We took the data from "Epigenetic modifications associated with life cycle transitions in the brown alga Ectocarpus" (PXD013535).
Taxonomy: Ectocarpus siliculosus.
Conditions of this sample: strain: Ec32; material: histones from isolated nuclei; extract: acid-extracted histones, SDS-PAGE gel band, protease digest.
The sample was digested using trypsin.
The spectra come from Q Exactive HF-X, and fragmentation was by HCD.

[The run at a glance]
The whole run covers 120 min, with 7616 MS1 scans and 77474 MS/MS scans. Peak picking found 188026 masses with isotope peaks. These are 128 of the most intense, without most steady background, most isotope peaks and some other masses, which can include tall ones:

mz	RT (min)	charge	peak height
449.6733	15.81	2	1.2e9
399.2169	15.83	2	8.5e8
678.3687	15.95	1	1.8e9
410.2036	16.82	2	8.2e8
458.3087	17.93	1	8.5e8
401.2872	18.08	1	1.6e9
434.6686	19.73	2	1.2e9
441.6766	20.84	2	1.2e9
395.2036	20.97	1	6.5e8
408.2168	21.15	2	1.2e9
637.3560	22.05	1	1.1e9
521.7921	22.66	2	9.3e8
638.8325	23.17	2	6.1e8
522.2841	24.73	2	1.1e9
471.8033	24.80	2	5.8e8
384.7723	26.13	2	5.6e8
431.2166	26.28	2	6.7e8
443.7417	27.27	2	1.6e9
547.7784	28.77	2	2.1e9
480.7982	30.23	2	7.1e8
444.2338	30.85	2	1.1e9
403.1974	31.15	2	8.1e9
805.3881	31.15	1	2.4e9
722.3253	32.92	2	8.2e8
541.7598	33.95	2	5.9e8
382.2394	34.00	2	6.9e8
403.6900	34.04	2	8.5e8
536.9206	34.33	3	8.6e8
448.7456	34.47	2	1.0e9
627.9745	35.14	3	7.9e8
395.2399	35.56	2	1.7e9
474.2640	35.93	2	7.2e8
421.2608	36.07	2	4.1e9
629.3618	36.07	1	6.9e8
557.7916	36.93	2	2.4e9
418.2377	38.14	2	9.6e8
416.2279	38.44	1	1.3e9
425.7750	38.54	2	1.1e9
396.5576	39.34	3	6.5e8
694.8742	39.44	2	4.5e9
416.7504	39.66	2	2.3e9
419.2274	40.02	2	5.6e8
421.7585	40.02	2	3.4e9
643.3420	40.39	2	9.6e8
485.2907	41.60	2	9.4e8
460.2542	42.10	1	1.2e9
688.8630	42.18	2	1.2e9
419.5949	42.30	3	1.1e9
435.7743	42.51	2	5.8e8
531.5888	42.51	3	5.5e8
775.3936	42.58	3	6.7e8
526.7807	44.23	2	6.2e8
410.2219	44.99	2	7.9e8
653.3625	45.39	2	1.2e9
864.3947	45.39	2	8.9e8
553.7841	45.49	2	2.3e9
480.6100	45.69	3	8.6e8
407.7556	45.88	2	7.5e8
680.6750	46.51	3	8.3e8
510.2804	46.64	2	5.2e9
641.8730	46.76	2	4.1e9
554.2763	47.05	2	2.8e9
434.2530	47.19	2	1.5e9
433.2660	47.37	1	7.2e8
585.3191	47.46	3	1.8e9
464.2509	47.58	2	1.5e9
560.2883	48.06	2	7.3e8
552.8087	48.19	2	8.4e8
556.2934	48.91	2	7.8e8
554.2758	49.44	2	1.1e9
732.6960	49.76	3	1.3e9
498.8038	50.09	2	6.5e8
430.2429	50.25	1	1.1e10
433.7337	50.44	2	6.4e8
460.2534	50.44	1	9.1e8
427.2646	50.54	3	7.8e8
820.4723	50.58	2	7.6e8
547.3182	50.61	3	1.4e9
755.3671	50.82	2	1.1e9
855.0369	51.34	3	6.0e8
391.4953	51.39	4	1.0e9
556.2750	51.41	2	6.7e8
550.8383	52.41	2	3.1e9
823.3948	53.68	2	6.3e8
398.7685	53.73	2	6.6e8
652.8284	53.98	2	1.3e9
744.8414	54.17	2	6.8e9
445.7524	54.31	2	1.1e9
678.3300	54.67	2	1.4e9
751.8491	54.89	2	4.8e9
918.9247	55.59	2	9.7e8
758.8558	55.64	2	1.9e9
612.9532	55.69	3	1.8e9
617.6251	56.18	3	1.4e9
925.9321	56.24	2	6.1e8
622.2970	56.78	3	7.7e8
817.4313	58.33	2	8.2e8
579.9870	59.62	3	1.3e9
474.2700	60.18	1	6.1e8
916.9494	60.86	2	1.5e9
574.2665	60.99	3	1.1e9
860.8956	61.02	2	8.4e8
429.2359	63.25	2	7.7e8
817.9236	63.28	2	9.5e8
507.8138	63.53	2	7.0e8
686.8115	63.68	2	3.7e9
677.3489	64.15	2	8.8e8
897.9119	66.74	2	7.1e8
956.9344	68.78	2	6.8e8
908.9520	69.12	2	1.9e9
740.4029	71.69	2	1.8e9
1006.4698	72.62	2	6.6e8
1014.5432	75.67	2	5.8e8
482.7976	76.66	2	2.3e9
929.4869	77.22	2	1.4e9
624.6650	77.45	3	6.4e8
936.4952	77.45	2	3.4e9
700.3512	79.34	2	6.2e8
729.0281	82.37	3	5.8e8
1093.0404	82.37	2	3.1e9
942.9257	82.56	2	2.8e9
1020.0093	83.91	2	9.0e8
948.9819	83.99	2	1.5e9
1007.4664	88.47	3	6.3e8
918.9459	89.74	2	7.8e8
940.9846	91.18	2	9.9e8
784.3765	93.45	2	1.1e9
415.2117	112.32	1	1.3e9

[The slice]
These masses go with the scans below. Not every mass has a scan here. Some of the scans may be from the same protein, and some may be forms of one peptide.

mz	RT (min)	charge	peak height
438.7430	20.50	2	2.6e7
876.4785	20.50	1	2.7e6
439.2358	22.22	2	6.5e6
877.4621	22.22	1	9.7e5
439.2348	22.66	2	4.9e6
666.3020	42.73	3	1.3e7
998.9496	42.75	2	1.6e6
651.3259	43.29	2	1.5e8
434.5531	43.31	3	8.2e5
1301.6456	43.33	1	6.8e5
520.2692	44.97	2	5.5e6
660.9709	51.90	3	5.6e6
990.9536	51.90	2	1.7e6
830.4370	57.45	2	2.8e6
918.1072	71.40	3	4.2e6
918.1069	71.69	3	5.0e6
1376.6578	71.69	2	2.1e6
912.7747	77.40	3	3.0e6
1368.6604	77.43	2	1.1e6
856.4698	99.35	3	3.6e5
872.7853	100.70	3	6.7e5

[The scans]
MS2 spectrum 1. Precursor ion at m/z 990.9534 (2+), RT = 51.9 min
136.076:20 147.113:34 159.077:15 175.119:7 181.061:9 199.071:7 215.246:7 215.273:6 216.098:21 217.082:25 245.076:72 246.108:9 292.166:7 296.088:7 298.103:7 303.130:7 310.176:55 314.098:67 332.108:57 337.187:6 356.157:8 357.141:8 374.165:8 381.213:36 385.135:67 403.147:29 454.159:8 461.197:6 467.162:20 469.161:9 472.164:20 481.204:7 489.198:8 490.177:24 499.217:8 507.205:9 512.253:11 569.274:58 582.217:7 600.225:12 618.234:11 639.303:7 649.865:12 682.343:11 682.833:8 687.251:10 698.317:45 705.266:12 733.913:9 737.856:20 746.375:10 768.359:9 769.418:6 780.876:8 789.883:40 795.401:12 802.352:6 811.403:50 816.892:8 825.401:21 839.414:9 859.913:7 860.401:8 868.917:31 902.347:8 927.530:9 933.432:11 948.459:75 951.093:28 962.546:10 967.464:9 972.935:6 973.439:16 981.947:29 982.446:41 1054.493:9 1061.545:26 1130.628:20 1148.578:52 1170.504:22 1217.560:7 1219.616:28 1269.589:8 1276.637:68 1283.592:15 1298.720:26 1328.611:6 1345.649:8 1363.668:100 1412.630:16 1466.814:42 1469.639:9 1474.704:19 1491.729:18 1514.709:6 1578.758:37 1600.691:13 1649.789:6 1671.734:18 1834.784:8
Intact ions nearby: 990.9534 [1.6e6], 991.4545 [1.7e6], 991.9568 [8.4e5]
Ions assigned: [(1363.668, "y13+"), (948.459, "y8+"), (245.076, "b2+"), (1276.637, "y12+"), (314.098, "b3-H2O+"), (385.135, "b4-H2O+"), (569.274, "y5+"), (332.108, "b3+"), (310.176, "y2+"), (1148.578, "y10+"), (811.403, "y7+"), (698.317, "y6+"), (982.446, "precursor-NH3++"), (789.883, "y15++"), (1578.758, "y15+"), (381.213, "y3+"), (147.113, "y1+"), (868.917, "y17++"), (403.147, "b4+"), (981.947, "precursor-H2O++"), (1219.616, "y11+"), (1061.545, "y9+"), (217.082, "a2+"), (490.177, "b5+"), (1170.504, "b12+"), (825.401, "y16++"), (216.098, "internal SQ"), (136.076, "Imm-Y"), (472.164, "b5-H2O+"), (737.856, "y14-NH3++"), (1474.704, "y14-NH3+"), (1671.734, "b17+"), (1491.729, "y14+"), (1412.630, "b14+"), (159.077, "internal SA"), (1283.592, "b13+"), (1600.691, "b16+"), (600.225, "b6-H2O+"), (705.266, "b7+"), (618.234, "b6+"), (933.432, "y18++"), (512.253, "y4+"), (682.343, "y13++"), (746.375, "y14++"), (687.251, "b7-H2O+"), (246.108, "internal SAS"), (1469.639, "b15+"), (374.165, "internal SASQ"), (780.876, "y15-H2O++"), (1834.784, "b18+"), (816.892, "y16-NH3++"), (902.347, "b10-H2O+"), (1345.649, "y13-H2O+"), (860.401, "y17-NH3++"), (303.130, "internal SQS"), (859.913, "y17-H2O++"), (292.166, "y2-H2O+"), (1649.789, "y16+")]
Putative peptide: DESASQSGASLHLEGMAYK (confident)
Protein: Mitochondrial Processing Peptidase alpha subunit (MPP, D8LCU2)

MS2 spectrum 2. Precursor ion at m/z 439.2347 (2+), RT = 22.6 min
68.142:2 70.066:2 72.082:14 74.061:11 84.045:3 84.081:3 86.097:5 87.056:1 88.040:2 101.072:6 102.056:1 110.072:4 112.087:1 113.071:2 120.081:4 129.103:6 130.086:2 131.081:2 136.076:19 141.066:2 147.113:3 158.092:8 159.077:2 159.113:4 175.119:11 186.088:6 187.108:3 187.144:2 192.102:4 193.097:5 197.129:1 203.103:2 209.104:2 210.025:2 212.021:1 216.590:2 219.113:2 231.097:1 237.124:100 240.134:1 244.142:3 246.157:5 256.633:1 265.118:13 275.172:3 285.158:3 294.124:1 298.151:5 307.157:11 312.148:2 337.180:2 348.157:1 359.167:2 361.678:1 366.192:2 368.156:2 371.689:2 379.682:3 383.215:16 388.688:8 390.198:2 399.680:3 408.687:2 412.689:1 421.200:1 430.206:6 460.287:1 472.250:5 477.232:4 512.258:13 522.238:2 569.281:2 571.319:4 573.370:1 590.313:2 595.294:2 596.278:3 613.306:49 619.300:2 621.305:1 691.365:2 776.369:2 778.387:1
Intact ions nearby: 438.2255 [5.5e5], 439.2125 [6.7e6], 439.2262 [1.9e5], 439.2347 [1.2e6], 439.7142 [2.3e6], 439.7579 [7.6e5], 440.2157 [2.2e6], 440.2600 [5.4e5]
Ions assigned: [(72.082, "Imm-V"), (74.061, "Imm-T"), (129.103, "y1-H2O+"), (86.097, "Imm-L/I"), (159.113, "a2+"), (477.232, "y5+"), (84.081, "Imm-K-NH3"), (187.108, "b2+"), (147.113, "y1+"), (275.172, "y3+"), (337.180, "y7-H2O++"), (691.365, "y7+"), (390.198, "y4+"), (130.086, "y1-NH3+"), (590.313, "y6+"), (778.387, "y8+")]
Putative peptide: VSTLSN(deam)GAK (probable)
Protein: Mitochondrial Processing Peptidase alpha subunit (MPP, D8LCU2)

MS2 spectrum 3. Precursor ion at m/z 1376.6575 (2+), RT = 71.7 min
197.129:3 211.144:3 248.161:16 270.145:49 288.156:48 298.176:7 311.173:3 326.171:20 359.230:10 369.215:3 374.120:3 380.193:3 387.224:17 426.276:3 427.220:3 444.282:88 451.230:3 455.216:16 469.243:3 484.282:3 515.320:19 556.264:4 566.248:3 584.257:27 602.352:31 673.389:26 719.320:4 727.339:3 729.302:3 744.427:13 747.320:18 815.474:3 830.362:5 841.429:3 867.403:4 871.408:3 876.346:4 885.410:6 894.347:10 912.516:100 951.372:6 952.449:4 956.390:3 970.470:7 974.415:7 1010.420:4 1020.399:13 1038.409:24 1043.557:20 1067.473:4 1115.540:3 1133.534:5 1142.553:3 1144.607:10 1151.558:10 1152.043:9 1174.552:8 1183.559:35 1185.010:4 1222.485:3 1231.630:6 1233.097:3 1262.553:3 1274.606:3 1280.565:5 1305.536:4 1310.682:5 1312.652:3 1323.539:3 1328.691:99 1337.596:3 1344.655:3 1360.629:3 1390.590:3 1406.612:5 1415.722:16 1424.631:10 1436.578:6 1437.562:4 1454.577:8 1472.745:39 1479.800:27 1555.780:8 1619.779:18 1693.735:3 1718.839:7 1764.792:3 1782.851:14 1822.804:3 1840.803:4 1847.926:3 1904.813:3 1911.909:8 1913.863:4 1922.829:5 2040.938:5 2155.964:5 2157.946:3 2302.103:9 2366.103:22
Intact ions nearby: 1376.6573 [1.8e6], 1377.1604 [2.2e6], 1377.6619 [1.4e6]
Ions assigned: [(912.516, "y10+"), (1328.691, "y14+"), (444.282, "y4+"), (270.145, "b3-H2O+"), (288.156, "b3+"), (1472.745, "y16+"), (1183.559, "y23++"), (602.352, "y6+"), (584.257, "internal PLDEE"), (673.389, "y7+"), (2366.103, "y23+"), (1043.557, "y11+"), (326.171, "internal PLD"), (515.320, "y5+"), (747.320, "internal PLDEEY"), (1619.779, "y17+"), (387.224, "b4+"), (1415.722, "y15+"), (455.216, "internal PLDE"), (248.161, "y2+"), (1782.851, "y18+"), (744.427, "y8+"), (1424.631, "b13+"), (1151.558, "y23-CH4SO++"), (359.230, "a4+"), (1144.607, "y12+"), (2302.103, "y23-CH4SO+"), (1555.780, "y17-CH4SO+"), (1174.552, "y23-H2O++"), (970.470, "b9+"), (1718.839, "y18-CH4SO+"), (298.176, "internal PVT"), (1231.630, "y13+"), (1406.612, "b13-H2O+"), (1133.534, "b10+"), (1310.682, "y14-H2O+"), (2155.964, "y21+"), (1280.565, "b11+"), (2040.938, "y20+"), (1840.803, "b17+"), (197.129, "internal VP"), (1344.655, "precursor-CH4SO++"), (469.243, "internal PAAASA"), (841.429, "b8+"), (426.276, "y4-H2O+"), (369.215, "b4-H2O+"), (1360.629, "b13-CH4SO+"), (1262.553, "b11-H2O+"), (374.120, "internal DEE"), (1822.804, "b17-H2O+"), (484.282, "b5+"), (1233.097, "y24++"), (1337.596, "b12+"), (311.173, "internal PAAA"), (211.144, "internal PL")]
Putative peptide: SSLVPLDEEYM(ox)GSPSTMPAAASAPVTK (confident)
Protein: Mitochondrial Processing Peptidase alpha subunit (MPP, D8LCU2)

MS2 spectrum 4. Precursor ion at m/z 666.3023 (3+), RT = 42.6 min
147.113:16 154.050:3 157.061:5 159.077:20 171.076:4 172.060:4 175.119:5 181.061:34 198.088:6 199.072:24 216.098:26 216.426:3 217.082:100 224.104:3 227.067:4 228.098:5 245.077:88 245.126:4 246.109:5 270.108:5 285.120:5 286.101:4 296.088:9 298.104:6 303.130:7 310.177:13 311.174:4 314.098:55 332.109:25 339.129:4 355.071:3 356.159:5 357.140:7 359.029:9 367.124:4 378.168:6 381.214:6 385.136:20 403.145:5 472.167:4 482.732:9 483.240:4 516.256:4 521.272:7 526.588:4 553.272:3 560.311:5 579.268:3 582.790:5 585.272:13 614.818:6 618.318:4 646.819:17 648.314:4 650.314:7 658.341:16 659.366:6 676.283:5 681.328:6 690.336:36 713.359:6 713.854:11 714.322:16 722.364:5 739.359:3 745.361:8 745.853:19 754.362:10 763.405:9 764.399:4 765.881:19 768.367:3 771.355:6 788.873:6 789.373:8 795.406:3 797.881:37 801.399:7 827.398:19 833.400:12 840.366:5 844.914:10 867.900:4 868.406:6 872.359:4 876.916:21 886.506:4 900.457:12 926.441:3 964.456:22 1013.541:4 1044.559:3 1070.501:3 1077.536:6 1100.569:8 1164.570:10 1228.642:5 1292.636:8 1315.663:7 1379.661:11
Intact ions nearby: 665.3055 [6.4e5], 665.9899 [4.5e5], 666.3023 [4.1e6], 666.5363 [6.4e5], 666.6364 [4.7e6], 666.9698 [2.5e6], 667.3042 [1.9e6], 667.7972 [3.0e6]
Relative to scan 1, the neutral mass is about 15.99 Da heavier. The peaks in common include scan 1's b2+, b3+, b4+, y1+, y2+ and y3+. Moved by the same mass: that scan's y5+ to 585.272, y7+ to 827.398, y8+ to 964.456, y9+ to 1077.536, y10+ to 1164.570.
Ions assigned: [(217.082, "a2+"), (245.077, "b2+"), (314.098, "b3-H2O+"), (797.881, "y15++"), (690.336, "y13++"), (216.098, "internal SQ"), (332.109, "b3+"), (964.456, "y8+"), (876.916, "y17++"), (385.136, "b4-H2O+"), (159.077, "internal SA"), (745.853, "y14-NH3++"), (765.881, "y15-CH4SO++"), (827.398, "y7+"), (646.819, "y12++"), (658.341, "y13-CH4SO++"), (147.113, "y1+"), (585.272, "y5+"), (310.177, "y2+"), (833.400, "y16++"), (900.457, "y8-CH4SO+"), (1379.661, "y13+"), (754.362, "y14++"), (844.914, "y17-CH4SO++"), (1164.570, "y10+"), (482.732, "y8++"), (745.361, "y14-H2O++"), (789.373, "y15-NH3++"), (1292.636, "y12+"), (1100.569, "y10-CH4SO+"), (303.130, "internal SQS"), (1315.663, "y13-CH4SO+"), (650.314, "y6-CH4SO+"), (801.399, "y16-CH4SO++"), (521.272, "y5-CH4SO+"), (381.214, "y3+"), (1077.536, "y9+"), (868.406, "y17-NH3++"), (614.818, "y12-CH4SO++"), (681.328, "y13-H2O++"), (198.088, "internal SQ-H2O"), (788.873, "y15-H2O++"), (582.790, "y10++"), (246.109, "internal SAS"), (722.364, "y14-CH4SO++"), (228.098, "internal SAS-H2O"), (403.145, "b4+"), (285.120, "internal SQS-H2O"), (472.167, "b5-H2O+"), (227.067, "b2-H2O+"), (1013.541, "y9-CH4SO+")]
Putative peptide: DESASQSGASLHLEGM(ox)AYK (confident)
Protein: Mitochondrial Processing Peptidase alpha subunit (MPP, D8LCU2)

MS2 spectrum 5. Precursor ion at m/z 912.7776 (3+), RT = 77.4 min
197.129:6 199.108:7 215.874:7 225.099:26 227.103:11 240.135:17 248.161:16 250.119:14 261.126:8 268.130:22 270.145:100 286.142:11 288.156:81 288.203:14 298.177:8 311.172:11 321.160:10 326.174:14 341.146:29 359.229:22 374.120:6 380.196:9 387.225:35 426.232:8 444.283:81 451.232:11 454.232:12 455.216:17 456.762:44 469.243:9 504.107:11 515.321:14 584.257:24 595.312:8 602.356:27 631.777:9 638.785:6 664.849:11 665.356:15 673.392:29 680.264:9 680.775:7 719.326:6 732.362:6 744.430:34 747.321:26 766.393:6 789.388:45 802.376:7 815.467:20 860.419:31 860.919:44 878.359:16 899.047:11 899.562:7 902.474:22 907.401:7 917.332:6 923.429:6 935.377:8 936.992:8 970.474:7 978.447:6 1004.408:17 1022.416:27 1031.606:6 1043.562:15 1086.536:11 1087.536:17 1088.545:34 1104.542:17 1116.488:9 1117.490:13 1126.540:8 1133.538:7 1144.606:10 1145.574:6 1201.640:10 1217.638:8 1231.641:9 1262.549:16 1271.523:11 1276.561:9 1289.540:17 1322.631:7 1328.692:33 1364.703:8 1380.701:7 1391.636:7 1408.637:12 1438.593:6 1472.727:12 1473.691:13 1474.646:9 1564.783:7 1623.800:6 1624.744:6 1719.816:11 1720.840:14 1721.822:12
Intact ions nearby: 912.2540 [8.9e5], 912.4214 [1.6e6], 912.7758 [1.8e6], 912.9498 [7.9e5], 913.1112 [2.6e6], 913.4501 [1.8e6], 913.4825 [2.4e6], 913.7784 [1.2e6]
Relative to scan 3, the neutral mass is about 15.99 Da lighter. The peaks in common include scan 3's y5+, y6+, y7+, y8+, y11+, y12+, y13+ and y14+. Shifted by that mass: that scan's b13+ to 1408.637.
Ions assigned: [(270.145, "b3-H2O+"), (288.156, "b3+"), (444.283, "y4+"), (456.762, "y10++"), (387.225, "b4+"), (744.430, "y8+"), (1328.692, "y14+"), (673.392, "y7+"), (602.356, "y6+"), (747.321, "internal PLDEEY"), (584.257, "internal PLDEE"), (359.229, "a4+"), (268.130, "internal PST-H2O"), (815.467, "y9+"), (455.216, "internal PLDE"), (240.135, "internal PAA"), (248.161, "y2+"), (1043.562, "y11+"), (665.356, "y14++ isotope"), (326.174, "internal PLD"), (515.321, "y5+"), (1408.637, "b13+"), (311.172, "internal PAAA"), (664.849, "y14++"), (286.142, "internal PST"), (1144.606, "y12+"), (1231.641, "y13+"), (469.243, "internal PAAASA"), (298.177, "internal PVT"), (970.474, "b9+"), (1133.538, "b10+"), (374.120, "internal DEE")]
Putative peptide: SSLVPLDEEYMGSPSTMPAAASAPVTK (confident)
Protein: Mitochondrial Processing Peptidase alpha subunit (MPP, D8LCU2)

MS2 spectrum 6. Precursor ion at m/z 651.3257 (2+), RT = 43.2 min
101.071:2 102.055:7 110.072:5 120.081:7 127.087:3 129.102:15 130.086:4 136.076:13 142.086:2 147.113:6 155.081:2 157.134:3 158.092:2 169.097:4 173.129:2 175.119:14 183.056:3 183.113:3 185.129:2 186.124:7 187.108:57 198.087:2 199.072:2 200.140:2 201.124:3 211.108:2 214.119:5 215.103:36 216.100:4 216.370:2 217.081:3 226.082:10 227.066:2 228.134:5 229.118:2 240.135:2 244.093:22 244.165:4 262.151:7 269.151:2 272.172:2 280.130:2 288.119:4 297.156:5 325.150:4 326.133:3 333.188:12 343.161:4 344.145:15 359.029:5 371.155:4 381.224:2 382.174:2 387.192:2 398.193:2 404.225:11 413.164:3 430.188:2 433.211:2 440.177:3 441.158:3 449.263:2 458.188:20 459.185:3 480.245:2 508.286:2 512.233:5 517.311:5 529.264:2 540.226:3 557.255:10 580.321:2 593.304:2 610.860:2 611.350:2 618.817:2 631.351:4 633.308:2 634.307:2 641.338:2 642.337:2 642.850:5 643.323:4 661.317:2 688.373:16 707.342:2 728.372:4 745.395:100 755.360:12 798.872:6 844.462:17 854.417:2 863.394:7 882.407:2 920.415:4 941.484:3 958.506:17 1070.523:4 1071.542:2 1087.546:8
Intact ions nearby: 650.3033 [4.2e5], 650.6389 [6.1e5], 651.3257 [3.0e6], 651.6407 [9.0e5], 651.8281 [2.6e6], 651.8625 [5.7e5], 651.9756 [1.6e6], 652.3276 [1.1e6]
Ions assigned: [(745.395, "y8+"), (187.108, "a2+"), (215.103, "b2+"), (244.093, "internal EN"), (458.188, "b4+"), (958.506, "y10+"), (844.462, "y9+"), (688.373, "y7+"), (344.145, "b3+"), (175.119, "y1+"), (333.188, "y3+"), (404.225, "y4+"), (557.255, "b5+"), (226.082, "internal EN-H2O"), (1087.546, "y11+"), (262.151, "y2+"), (186.124, "internal NV-CO"), (102.055, "Imm-E"), (517.311, "y5+"), (228.134, "internal NL"), (214.119, "internal NV"), (343.161, "internal VEN"), (1070.523, "y11-NH3+"), (216.100, "internal EN-CO"), (631.351, "y6+"), (325.150, "internal VEN-H2O"), (728.372, "y8-NH3+"), (441.158, "b4-NH3+"), (440.177, "b4-H2O+"), (201.124, "internal VE-CO"), (941.484, "y10-NH3+"), (540.226, "b5-NH3+"), (326.133, "b3-H2O+"), (157.134, "internal LA-CO"), (229.118, "internal VE"), (185.129, "internal LA"), (529.264, "a5+"), (211.108, "internal VE-H2O"), (200.140, "internal NL-CO"), (158.092, "y1-NH3+")]
Putative peptide: DVENVGGNLAASR (confident)
Protein: Mitochondrial Processing Peptidase alpha subunit (MPP, D8LCU2)

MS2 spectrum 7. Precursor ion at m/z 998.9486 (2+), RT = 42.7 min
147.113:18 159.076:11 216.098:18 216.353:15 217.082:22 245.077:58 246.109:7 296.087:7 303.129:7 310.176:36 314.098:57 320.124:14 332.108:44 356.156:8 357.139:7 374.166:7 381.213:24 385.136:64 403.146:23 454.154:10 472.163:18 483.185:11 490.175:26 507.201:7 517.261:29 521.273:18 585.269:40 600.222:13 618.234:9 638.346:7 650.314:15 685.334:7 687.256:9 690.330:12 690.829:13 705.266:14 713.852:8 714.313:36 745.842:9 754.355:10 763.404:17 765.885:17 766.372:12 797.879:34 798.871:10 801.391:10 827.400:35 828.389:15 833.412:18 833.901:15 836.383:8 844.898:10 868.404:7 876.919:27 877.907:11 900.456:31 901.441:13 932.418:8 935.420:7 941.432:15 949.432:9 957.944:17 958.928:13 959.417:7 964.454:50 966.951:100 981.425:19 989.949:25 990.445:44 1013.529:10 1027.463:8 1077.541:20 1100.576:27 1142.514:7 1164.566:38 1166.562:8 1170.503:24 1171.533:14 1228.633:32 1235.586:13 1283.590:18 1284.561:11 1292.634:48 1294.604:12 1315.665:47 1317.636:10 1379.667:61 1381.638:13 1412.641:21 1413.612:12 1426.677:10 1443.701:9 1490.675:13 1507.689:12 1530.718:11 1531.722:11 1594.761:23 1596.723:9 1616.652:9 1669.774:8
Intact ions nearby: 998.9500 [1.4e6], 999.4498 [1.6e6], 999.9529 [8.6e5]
Same neutral mass as scan 4, at another charge and at about the same time. Shared peaks include that scan's y10+, y12+, y13+, y13++, y14++, y15++, y16++ and y17++.
Ions assigned: [(966.951, "precursor-CH4SO++"), (385.136, "b4-H2O+"), (1379.667, "y13+"), (245.077, "b2+"), (314.098, "b3-H2O+"), (964.454, "y8+"), (1292.634, "y12+"), (1315.665, "y13-CH4SO+"), (332.108, "b3+"), (990.445, "precursor-NH3++"), (585.269, "y5+"), (1164.566, "y10+"), (714.313, "y6+"), (310.176, "y2+"), (827.400, "y7+"), (797.879, "y15++"), (1228.633, "y12-CH4SO+"), (900.456, "y8-CH4SO+"), (876.919, "y17++"), (1100.576, "y10-CH4SO+"), (490.175, "b5+"), (989.949, "precursor-H2O++"), (1170.503, "b12+"), (381.213, "y3+"), (1594.761, "y15+"), (403.146, "b4+"), (217.082, "a2+"), (1412.641, "b14+"), (1077.541, "y9+"), (521.273, "y5-CH4SO+"), (147.113, "y1+"), (216.098, "internal SQ"), (472.163, "b5-H2O+"), (1283.590, "b13+"), (833.412, "y16++"), (763.404, "y7-CH4SO+"), (765.885, "y15-CH4SO++"), (941.432, "y18++"), (650.314, "y6-CH4SO+"), (705.266, "b7+"), (1235.586, "y11+"), (690.829, "y13++ isotope"), (600.222, "b6-H2O+"), (1490.675, "y14-NH3+"), (690.330, "y13++"), (159.076, "internal SA"), (754.355, "y14++"), (687.256, "b7-H2O+"), (618.234, "b6+"), (745.842, "y14-NH3++"), (932.418, "y18-H2O++"), (1142.514, "a12+"), (374.166, "internal SASQ"), (868.404, "y17-NH3++"), (303.129, "internal SQS"), (246.109, "internal SAS")]
Putative peptide: DESASQSGASLHLEGM(ox)AYK (confident)
Protein: Mitochondrial Processing Peptidase alpha subunit (MPP, D8LCU2)

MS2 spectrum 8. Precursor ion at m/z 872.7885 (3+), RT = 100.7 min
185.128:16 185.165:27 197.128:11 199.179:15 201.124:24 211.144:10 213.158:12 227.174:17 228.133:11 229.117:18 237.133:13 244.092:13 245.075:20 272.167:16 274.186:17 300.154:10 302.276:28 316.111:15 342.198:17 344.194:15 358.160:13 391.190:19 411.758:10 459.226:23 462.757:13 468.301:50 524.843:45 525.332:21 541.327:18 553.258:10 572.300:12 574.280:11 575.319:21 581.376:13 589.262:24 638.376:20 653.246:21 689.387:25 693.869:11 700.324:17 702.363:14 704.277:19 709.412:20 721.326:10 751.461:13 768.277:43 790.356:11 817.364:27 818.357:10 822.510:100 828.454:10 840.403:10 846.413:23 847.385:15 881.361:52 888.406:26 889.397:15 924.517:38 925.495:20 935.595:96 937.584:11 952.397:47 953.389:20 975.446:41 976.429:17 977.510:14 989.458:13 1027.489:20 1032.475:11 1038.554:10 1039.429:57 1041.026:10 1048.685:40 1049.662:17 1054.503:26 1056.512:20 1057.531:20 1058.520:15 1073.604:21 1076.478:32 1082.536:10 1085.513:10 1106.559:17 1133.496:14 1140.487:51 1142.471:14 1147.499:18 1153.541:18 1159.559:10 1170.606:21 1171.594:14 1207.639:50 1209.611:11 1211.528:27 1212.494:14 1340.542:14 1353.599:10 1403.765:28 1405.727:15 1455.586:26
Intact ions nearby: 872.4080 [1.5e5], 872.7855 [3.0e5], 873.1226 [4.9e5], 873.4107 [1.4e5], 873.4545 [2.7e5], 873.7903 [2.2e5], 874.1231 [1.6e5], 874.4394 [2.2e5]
Ions assigned: [(822.510, "b8+"), (935.595, "b9+"), (1039.429, "y9+"), (881.361, "y7+"), (1140.487, "y10+"), (468.301, "b9++"), (952.397, "y8+"), (524.843, "b10++"), (768.277, "y6+"), (1048.685, "b10+"), (1076.478, "y10-CH4SO+"), (1211.528, "y11+"), (817.364, "y7-CH4SO+"), (888.406, "y8-CH4SO+"), (1455.586, "y13+"), (653.246, "y5+"), (709.412, "b7+"), (638.376, "b6+"), (704.277, "y6-CH4SO+"), (391.190, "y3+"), (541.327, "b5+"), (342.198, "internal LLD"), (185.128, "b2+"), (316.111, "internal DEA"), (889.397, "y16-NH3++"), (1340.542, "y12+"), (358.160, "internal LDE"), (581.376, "b11++"), (411.758, "b8++"), (300.154, "internal ALD")]
Putative peptide: AILKDPAILLLDEATSALDM(ox)DSER (confident)
Protein: Uncharacterized protein (Esi_0000_0244, D8LB49)

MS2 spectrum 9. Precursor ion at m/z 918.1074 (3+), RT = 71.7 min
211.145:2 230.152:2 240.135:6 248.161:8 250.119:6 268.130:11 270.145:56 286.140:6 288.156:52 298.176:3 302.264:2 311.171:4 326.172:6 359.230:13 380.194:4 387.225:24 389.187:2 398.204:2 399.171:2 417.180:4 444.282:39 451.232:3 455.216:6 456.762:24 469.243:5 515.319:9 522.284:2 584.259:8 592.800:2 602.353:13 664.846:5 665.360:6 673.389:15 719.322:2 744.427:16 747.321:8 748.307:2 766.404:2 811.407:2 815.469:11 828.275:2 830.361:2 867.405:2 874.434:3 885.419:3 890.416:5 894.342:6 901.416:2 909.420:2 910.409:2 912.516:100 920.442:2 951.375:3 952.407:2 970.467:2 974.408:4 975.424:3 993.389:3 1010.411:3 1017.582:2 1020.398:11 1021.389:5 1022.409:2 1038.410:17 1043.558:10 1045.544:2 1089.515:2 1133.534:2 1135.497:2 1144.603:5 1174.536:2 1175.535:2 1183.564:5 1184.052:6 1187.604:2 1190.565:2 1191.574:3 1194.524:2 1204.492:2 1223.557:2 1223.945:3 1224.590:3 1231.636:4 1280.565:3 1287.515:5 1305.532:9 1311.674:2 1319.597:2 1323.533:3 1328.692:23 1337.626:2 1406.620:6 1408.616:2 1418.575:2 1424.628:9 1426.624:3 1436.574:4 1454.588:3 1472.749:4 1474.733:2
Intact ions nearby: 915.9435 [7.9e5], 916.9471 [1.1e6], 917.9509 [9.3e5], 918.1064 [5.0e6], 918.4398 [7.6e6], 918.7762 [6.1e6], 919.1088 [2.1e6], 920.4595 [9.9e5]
Same neutral mass as scan 3, in a different charge state and at about the same time. Recurring here: that scan's y7+, y8+, y10+, y11+, y12+, y13+, y14+ and y16+.
Ions assigned: [(912.516, "y10+"), (270.145, "b3-H2O+"), (288.156, "b3+"), (444.282, "y4+"), (387.225, "b4+"), (456.762, "y10++"), (1328.692, "y14+"), (744.427, "y8+"), (673.389, "y7+"), (359.230, "a4+"), (602.353, "y6+"), (268.130, "internal PST-H2O"), (815.469, "y9+"), (1043.558, "y11+"), (1424.628, "b13+"), (515.319, "y5+"), (248.161, "y2+"), (584.259, "internal PLDEE"), (747.321, "internal PLDEEY"), (240.135, "internal PAA"), (286.140, "internal PST"), (326.172, "internal PLD"), (455.216, "internal PLDE"), (1406.620, "b13-H2O+"), (1144.603, "y12+"), (664.846, "y14++"), (469.243, "internal PAAASA"), (311.171, "internal PAAA"), (1472.749, "y16+"), (1231.636, "y13+"), (417.180, "internal PSTM"), (298.176, "internal PVT"), (1280.565, "b11+"), (522.284, "y11++"), (970.467, "b9+"), (398.204, "internal PAAAS"), (1174.536, "y23-H2O++"), (1133.534, "b10+"), (230.152, "y2-H2O+"), (1311.674, "y14-NH3+"), (211.145, "internal PL")]
Putative peptide: SSLVPLDEEYM(ox)GSPSTMPAAASAPVTK (confident)
Protein: Mitochondrial Processing Peptidase alpha subunit (MPP, D8LCU2)

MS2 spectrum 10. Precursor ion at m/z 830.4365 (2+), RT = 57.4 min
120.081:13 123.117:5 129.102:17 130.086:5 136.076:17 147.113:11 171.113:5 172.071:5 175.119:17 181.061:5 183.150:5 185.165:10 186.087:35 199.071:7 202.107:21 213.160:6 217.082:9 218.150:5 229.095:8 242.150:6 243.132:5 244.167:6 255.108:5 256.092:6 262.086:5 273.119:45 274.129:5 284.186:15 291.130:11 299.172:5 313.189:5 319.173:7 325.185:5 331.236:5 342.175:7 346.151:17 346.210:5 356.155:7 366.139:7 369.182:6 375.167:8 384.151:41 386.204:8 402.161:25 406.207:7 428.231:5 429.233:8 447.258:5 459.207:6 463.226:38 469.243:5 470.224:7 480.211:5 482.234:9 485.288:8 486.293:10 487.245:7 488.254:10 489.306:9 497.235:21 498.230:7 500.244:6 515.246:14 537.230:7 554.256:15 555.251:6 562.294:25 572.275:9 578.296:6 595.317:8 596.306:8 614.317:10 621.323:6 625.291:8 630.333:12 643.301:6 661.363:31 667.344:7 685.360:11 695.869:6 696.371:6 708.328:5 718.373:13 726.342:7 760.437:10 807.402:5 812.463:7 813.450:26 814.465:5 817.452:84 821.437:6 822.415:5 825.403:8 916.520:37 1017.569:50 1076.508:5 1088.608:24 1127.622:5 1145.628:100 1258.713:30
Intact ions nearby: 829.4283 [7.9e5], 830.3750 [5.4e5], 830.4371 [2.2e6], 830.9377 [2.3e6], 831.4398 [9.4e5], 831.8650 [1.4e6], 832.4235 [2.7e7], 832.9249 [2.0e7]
Ions assigned: [(1145.628, "y13+"), (817.452, "y9+"), (1017.569, "y11+"), (273.119, "internal SGQ"), (384.151, "b4-H2O+"), (463.226, "y5+"), (916.520, "y10+"), (186.087, "internal GQ"), (661.363, "y7+"), (1258.713, "y14+"), (402.161, "b4+"), (562.294, "y6+"), (1088.608, "y12+"), (497.235, "b5-H2O+"), (175.119, "y1+"), (554.256, "b6-H2O+"), (515.246, "b5+"), (760.437, "y8+"), (217.082, "b2+"), (386.204, "internal SGQL"), (825.403, "b9-H2O+"), (625.291, "b7-H2O+"), (726.342, "b8-H2O+"), (199.071, "b2-H2O+"), (319.173, "y3+"), (406.207, "y4+"), (242.150, "internal QL"), (643.301, "b7+"), (256.092, "b3-H2O+"), (821.437, "precursor-H2O++"), (1127.622, "y13-H2O+"), (299.172, "internal GQL"), (255.108, "internal SGQ-H2O"), (171.113, "internal LG")]
Putative peptide: ESGQLGATVGVVVGSGSR (confident)
Protein: Mitochondrial Processing Peptidase alpha subunit (MPP, D8LCU2)

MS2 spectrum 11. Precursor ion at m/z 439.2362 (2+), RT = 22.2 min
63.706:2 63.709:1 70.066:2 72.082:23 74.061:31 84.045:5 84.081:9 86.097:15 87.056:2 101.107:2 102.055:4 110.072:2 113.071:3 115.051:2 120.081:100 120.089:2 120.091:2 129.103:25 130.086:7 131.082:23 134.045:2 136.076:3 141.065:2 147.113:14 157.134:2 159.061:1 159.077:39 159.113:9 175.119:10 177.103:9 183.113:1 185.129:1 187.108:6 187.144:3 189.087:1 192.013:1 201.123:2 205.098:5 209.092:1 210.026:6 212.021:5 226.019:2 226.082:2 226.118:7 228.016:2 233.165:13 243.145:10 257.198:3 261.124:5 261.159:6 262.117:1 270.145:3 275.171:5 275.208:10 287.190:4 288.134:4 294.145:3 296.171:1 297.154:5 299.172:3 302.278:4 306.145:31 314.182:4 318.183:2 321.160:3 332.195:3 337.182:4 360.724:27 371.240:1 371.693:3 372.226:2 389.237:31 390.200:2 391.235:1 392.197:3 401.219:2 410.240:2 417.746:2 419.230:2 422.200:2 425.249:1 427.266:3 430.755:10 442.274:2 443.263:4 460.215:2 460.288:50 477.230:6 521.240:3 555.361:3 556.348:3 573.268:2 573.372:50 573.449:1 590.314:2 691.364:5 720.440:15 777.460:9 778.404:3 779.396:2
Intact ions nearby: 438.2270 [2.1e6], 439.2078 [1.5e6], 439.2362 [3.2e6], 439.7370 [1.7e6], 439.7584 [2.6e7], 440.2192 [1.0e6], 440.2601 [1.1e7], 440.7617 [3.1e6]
Same precursor as scan 2 and at about the same time. Shared peaks include scan 2's b2+, y1+, y3+, y4+, y5+, y6+, y7+ and y8+.
Ions assigned: [(74.061, "Imm-T"), (129.103, "y1-H2O+"), (72.082, "Imm-V"), (86.097, "Imm-L/I"), (147.113, "y1+"), (159.113, "a2+"), (84.081, "Imm-K-NH3"), (130.086, "y1-NH3+"), (477.230, "y5+"), (187.108, "b2+"), (691.364, "y7+"), (275.171, "y3+"), (337.182, "y7-H2O++"), (270.145, "b3-H2O+"), (778.404, "y8+"), (590.314, "y6+"), (390.200, "y4+"), (201.123, "y2-NH3+"), (101.107, "Imm-K")]
Putative peptide: VSTLSN(deam)GAK (probable)
Protein: Mitochondrial Processing Peptidase alpha subunit (MPP, D8LCU2)

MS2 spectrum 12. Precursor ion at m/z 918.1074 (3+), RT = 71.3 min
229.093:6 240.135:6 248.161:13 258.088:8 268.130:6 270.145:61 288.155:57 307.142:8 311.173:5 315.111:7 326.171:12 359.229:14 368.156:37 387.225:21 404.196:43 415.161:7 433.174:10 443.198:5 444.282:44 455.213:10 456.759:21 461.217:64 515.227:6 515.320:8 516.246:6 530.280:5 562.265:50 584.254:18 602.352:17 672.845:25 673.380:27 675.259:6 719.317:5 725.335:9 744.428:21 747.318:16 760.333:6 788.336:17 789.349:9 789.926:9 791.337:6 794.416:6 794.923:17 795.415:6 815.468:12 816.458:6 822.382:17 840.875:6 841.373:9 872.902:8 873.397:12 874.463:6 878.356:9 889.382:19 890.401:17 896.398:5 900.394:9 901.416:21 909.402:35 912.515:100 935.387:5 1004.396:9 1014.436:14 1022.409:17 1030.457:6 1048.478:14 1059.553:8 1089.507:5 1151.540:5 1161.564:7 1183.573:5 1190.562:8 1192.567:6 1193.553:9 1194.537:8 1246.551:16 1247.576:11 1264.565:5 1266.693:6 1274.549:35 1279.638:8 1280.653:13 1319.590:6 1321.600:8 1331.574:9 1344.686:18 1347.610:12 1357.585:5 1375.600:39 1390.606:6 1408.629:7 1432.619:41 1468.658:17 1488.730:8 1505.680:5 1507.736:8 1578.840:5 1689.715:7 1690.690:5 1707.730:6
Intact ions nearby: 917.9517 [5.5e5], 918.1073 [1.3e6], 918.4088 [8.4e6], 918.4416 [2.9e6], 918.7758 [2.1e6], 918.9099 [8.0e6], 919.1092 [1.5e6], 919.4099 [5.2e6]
The same precursor as scan 9 and at about the same time. A modification may sit on another residue here, which would move the fragments between the two sites. Shared peaks include scan 9's y2+, y4+, y5+, y6+, y8+, y9+, y10+ and y10++.
Ions assigned: [(912.515, "y10+"), (270.145, "b3-H2O+"), (288.155, "b3+"), (444.282, "y4+"), (672.845, "y14++"), (456.759, "y10++"), (744.428, "y8+"), (387.225, "b4+"), (1344.686, "y14+"), (584.254, "internal PLDEE"), (602.352, "y6+"), (747.318, "internal PLDEEY"), (359.229, "a4+"), (248.161, "y2+"), (815.468, "y9+"), (326.171, "internal PLD"), (433.174, "internal PSTM(ox)"), (455.213, "internal PLDE"), (1321.600, "b12+"), (1059.553, "y11+"), (515.320, "y5+"), (1488.730, "y16+"), (1408.629, "b13+"), (240.135, "internal PAA"), (1390.606, "b13-H2O+"), (311.173, "internal PAAA"), (1505.680, "b14+"), (530.280, "y11++"), (1264.565, "b11+")]
Putative peptide: SSLVPLDEEYMGSPSTM(ox)PAAASAPVTK (confident)
Protein: Mitochondrial Processing Peptidase alpha subunit (MPP, D8LCU2)

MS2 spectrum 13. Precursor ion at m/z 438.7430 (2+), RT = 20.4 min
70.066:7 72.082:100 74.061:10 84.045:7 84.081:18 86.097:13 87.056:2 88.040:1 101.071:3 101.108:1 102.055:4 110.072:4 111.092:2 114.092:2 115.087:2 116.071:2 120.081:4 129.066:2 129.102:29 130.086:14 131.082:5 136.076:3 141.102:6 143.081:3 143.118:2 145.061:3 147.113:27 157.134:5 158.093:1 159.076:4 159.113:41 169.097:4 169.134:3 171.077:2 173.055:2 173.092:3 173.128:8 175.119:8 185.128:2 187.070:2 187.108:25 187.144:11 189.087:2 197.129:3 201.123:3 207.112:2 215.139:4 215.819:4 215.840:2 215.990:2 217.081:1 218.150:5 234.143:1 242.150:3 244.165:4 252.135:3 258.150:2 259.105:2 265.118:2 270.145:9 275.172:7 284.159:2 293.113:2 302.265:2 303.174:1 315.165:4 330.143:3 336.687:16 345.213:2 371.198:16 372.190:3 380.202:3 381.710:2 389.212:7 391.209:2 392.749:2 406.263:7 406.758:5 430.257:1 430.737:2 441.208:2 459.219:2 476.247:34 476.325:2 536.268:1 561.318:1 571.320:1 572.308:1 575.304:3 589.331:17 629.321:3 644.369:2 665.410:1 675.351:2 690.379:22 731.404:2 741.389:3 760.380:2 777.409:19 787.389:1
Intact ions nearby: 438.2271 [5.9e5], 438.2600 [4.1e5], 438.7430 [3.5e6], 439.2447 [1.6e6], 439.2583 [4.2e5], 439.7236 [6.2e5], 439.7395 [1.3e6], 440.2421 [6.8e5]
Relative to scan 2, this peptide measures about 0.98 Da lighter. Recurring here: scan 2's b2+, y1+ and y3+. Shifted by that mass: scan 2's y4+ to 389.212, y5+ to 476.247, y6+ to 589.331, y7+ to 690.379, y8+ to 777.409.
Ions assigned: [(72.082, "Imm-V"), (159.113, "a2+"), (476.247, "y5+"), (129.102, "y1-H2O+"), (147.113, "y1+"), (187.108, "b2+"), (690.379, "y7+"), (777.409, "y8+"), (84.081, "Imm-K-NH3"), (589.331, "y6+"), (336.687, "y7-H2O++"), (130.086, "y1-NH3+"), (86.097, "Imm-L/I"), (187.144, "internal TL-CO"), (74.061, "Imm-T"), (270.145, "b3-H2O+"), (389.212, "y4+"), (275.172, "y3+"), (218.150, "y2+"), (215.139, "internal TL"), (169.097, "b2-H2O+"), (315.165, "internal LSN"), (201.123, "y2-NH3+"), (101.071, "internal GA-CO"), (380.202, "y8-H2O++"), (330.143, "internal SNGA"), (197.129, "internal TL-H2O"), (372.190, "y4-NH3+"), (129.066, "internal GA"), (87.056, "Imm-N"), (189.087, "internal ST"), (171.077, "internal ST-H2O"), (459.219, "y5-NH3+"), (760.380, "y8-NH3+"), (259.105, "internal SNG"), (571.320, "y6-H2O+"), (572.308, "y6-NH3+"), (101.108, "Imm-K")]
Putative peptide: VSTLSNGAK (confident)
Protein: Mitochondrial Processing Peptidase alpha subunit (MPP, D8LCU2)

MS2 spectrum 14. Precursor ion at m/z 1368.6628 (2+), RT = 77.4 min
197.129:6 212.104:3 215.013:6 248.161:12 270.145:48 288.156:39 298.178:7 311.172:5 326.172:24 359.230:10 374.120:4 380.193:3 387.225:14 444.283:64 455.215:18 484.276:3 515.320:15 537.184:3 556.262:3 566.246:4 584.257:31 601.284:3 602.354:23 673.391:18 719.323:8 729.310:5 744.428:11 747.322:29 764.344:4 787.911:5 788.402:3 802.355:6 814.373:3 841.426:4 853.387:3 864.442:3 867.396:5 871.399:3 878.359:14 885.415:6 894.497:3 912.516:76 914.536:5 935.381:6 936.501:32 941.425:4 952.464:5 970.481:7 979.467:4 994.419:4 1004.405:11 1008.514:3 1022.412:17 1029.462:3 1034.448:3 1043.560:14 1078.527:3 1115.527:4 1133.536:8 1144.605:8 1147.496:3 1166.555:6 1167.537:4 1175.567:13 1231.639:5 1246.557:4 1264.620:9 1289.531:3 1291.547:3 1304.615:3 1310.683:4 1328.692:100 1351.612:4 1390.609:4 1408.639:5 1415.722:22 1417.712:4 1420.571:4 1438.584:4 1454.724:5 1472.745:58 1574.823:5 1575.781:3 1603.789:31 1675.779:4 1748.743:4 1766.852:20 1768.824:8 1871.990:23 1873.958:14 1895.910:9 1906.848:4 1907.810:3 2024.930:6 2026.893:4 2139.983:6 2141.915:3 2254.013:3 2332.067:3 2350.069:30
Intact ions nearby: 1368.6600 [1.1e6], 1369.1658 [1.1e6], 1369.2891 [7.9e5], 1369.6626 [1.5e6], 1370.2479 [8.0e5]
The same neutral mass as scan 5, at another charge and at about the same time. Recurring here: scan 5's y5+, y6+, y7+, y8+, y11+, y12+, y13+ and y14+.
Ions assigned: [(1328.692, "y14+"), (912.516, "y10+"), (444.283, "y4+"), (1472.745, "y16+"), (270.145, "b3-H2O+"), (288.156, "b3+"), (584.257, "internal PLDEE"), (1603.789, "y17+"), (747.322, "internal PLDEEY"), (326.172, "internal PLD"), (602.354, "y6+"), (1415.722, "y15+"), (1766.852, "y18+"), (673.391, "y7+"), (455.215, "internal PLDE"), (515.320, "y5+"), (387.225, "b4+"), (1043.560, "y11+"), (248.161, "y2+"), (744.428, "y8+"), (359.230, "a4+"), (1895.910, "y19+"), (1144.605, "y12+"), (1133.536, "b10+"), (298.178, "internal PVT"), (970.481, "b9+"), (1166.555, "y23-H2O++"), (197.129, "internal VP"), (2024.930, "y20+"), (2139.983, "y21+"), (1408.639, "b13+"), (1454.724, "y16-H2O+"), (1231.639, "y13+"), (952.464, "b9-H2O+"), (311.172, "internal PAAA"), (1310.683, "y14-H2O+"), (1115.527, "b10-H2O+"), (841.426, "b8+"), (374.120, "internal DEE"), (537.184, "internal DEEY"), (484.276, "b5+")]
Putative peptide: SSLVPLDEEYMGSPSTMPAAASAPVTK (confident)
Protein: Mitochondrial Processing Peptidase alpha subunit (MPP, D8LCU2)

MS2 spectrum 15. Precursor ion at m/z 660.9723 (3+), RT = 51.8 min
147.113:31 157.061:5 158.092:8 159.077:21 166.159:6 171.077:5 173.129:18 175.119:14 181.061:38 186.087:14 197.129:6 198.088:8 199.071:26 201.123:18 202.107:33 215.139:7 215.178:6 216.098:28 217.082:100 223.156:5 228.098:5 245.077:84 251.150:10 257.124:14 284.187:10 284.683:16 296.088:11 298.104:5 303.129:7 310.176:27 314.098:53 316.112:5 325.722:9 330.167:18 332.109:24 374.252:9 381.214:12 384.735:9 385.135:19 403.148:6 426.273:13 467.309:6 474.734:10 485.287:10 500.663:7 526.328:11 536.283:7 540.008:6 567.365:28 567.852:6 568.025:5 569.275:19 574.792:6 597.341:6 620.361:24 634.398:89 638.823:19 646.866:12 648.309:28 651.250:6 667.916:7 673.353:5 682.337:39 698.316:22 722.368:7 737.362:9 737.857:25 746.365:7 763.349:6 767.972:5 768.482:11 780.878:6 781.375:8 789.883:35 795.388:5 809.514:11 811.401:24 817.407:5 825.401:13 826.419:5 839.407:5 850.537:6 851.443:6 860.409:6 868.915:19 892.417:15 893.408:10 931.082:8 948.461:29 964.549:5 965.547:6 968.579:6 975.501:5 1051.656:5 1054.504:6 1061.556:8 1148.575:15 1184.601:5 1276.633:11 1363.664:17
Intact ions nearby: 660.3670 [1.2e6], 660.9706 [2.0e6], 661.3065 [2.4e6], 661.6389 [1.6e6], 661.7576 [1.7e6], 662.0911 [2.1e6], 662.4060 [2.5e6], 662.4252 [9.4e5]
The same neutral mass as scan 1, in a different charge state and at about the same time. Recurring here: scan 1's y10+, y12+, y13+, y13++, y14++, y15++, y16++ and y17++.
Ions assigned: [(217.082, "a2+"), (245.077, "b2+"), (314.098, "b3-H2O+"), (682.337, "y13++"), (789.883, "y15++"), (147.113, "y1+"), (948.461, "y8+"), (216.098, "internal SQ"), (310.176, "y2+"), (737.857, "y14-NH3++"), (332.109, "b3+"), (811.401, "y7+"), (698.316, "y6+"), (159.077, "internal SA"), (569.275, "y5+"), (385.135, "b4-H2O+"), (868.915, "y17++"), (638.823, "y12++"), (201.123, "internal SL"), (173.129, "internal SL-CO"), (1363.664, "y13+"), (1148.575, "y10+"), (825.401, "y16++"), (381.214, "y3+"), (1276.633, "y12+"), (474.734, "y8++"), (251.150, "internal LH"), (737.362, "y14-H2O++"), (198.088, "internal SQ-H2O"), (781.375, "y15-NH3++"), (746.365, "y14++"), (303.129, "internal SQS"), (574.792, "y10++"), (860.409, "y17-NH3++"), (780.878, "y15-H2O++"), (403.148, "b4+"), (223.156, "internal LH-CO")]
Putative peptide: DESASQSGASLHLEGMAYK (confident)
Protein: Mitochondrial Processing Peptidase alpha subunit (MPP, D8LCU2)

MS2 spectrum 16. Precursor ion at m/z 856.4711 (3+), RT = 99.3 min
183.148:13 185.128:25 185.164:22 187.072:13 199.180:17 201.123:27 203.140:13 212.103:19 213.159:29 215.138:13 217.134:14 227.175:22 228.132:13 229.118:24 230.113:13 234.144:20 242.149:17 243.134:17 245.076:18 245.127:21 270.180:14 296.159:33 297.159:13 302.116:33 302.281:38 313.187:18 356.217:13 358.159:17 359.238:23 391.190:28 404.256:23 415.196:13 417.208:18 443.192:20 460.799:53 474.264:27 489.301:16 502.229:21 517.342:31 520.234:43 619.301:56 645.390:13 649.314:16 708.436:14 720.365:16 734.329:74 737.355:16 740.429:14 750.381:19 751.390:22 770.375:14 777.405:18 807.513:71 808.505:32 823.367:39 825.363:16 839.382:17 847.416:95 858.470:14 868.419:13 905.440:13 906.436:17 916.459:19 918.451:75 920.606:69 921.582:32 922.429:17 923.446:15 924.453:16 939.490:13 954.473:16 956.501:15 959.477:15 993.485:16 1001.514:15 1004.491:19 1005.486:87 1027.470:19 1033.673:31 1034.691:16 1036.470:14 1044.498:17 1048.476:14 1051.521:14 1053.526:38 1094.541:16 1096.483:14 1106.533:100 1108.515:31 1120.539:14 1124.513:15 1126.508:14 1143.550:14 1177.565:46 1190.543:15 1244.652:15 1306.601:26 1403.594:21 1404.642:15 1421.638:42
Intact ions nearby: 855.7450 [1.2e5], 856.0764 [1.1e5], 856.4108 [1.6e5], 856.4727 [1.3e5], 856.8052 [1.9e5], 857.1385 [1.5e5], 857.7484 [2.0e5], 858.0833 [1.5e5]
Ions assigned: [(1106.533, "y10+"), (847.416, "y7+"), (1005.486, "y9+"), (918.451, "y8+"), (734.329, "y6+"), (807.513, "b8+"), (619.301, "y5+"), (460.799, "b9++"), (1177.565, "y11+"), (520.234, "y4+"), (1421.638, "y13+"), (1033.673, "b10+"), (517.342, "b10++"), (213.159, "internal VL"), (391.190, "y3+"), (201.123, "internal LD-CO"), (1306.601, "y12+"), (185.128, "b2+"), (229.118, "internal LD"), (404.256, "b8++"), (227.175, "internal IL"), (185.164, "internal VL-CO"), (502.229, "y4-H2O+"), (212.103, "internal NP"), (245.076, "internal DE"), (358.159, "internal LDE"), (199.180, "internal IL-CO"), (708.436, "b7+")]
Putative peptide: AILKNPAVLLLDEATSALDVESER (confident)
Protein: Uncharacterized protein (Esi_0000_0244, D8LB49)

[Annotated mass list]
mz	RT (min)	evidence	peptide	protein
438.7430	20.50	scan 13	VSTLSNGAK	MPP
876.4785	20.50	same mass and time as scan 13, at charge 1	VSTLSNGAK	MPP
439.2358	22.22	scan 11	VSTLSN(deam)GAK	MPP
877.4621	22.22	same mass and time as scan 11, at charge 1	VSTLSN(deam)GAK	MPP
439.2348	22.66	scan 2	VSTLSN(deam)GAK	MPP
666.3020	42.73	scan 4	DESASQSGASLHLEGM(ox)AYK	MPP
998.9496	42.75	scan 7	DESASQSGASLHLEGM(ox)AYK	MPP
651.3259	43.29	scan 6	DVENVGGNLAASR	MPP
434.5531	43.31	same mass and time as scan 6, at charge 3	DVENVGGNLAASR	MPP
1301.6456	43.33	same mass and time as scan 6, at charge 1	DVENVGGNLAASR	MPP
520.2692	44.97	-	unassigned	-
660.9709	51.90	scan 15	DESASQSGASLHLEGMAYK	MPP
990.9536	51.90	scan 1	DESASQSGASLHLEGMAYK	MPP
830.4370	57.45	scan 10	ESGQLGATVGVVVGSGSR	MPP
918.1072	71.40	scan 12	SSLVPLDEEYMGSPSTM(ox)PAAASAPVTK	MPP
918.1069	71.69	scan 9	SSLVPLDEEYM(ox)GSPSTMPAAASAPVTK	MPP
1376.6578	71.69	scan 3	SSLVPLDEEYM(ox)GSPSTMPAAASAPVTK	MPP
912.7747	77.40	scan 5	SSLVPLDEEYMGSPSTMPAAASAPVTK	MPP
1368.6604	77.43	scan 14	SSLVPLDEEYMGSPSTMPAAASAPVTK	MPP
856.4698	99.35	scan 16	AILKNPAVLLLDEATSALDVESER	Uncharacterized protein (D8LB49)
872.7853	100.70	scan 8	AILKDPAILLLDEATSALDM(ox)DSER	Uncharacterized protein (D8LB49)

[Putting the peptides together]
- Scans 1, 2, 3, 4, 5, 6, 7, 9, 10, 11, 12, 13, 14 and 15: 5 peptides of Mitochondrial Processing Peptidase alpha subunit (MPP, D8LCU2). These scans cover residues 28-63, 68-104 and 119-131 of its 451 residues.
- Scans 8 and 16: 2 peptides of Uncharacterized protein (Esi_0000_0244, D8LB49). These scans cover residues 566-589 and 1280-1303 of its 1378 residues.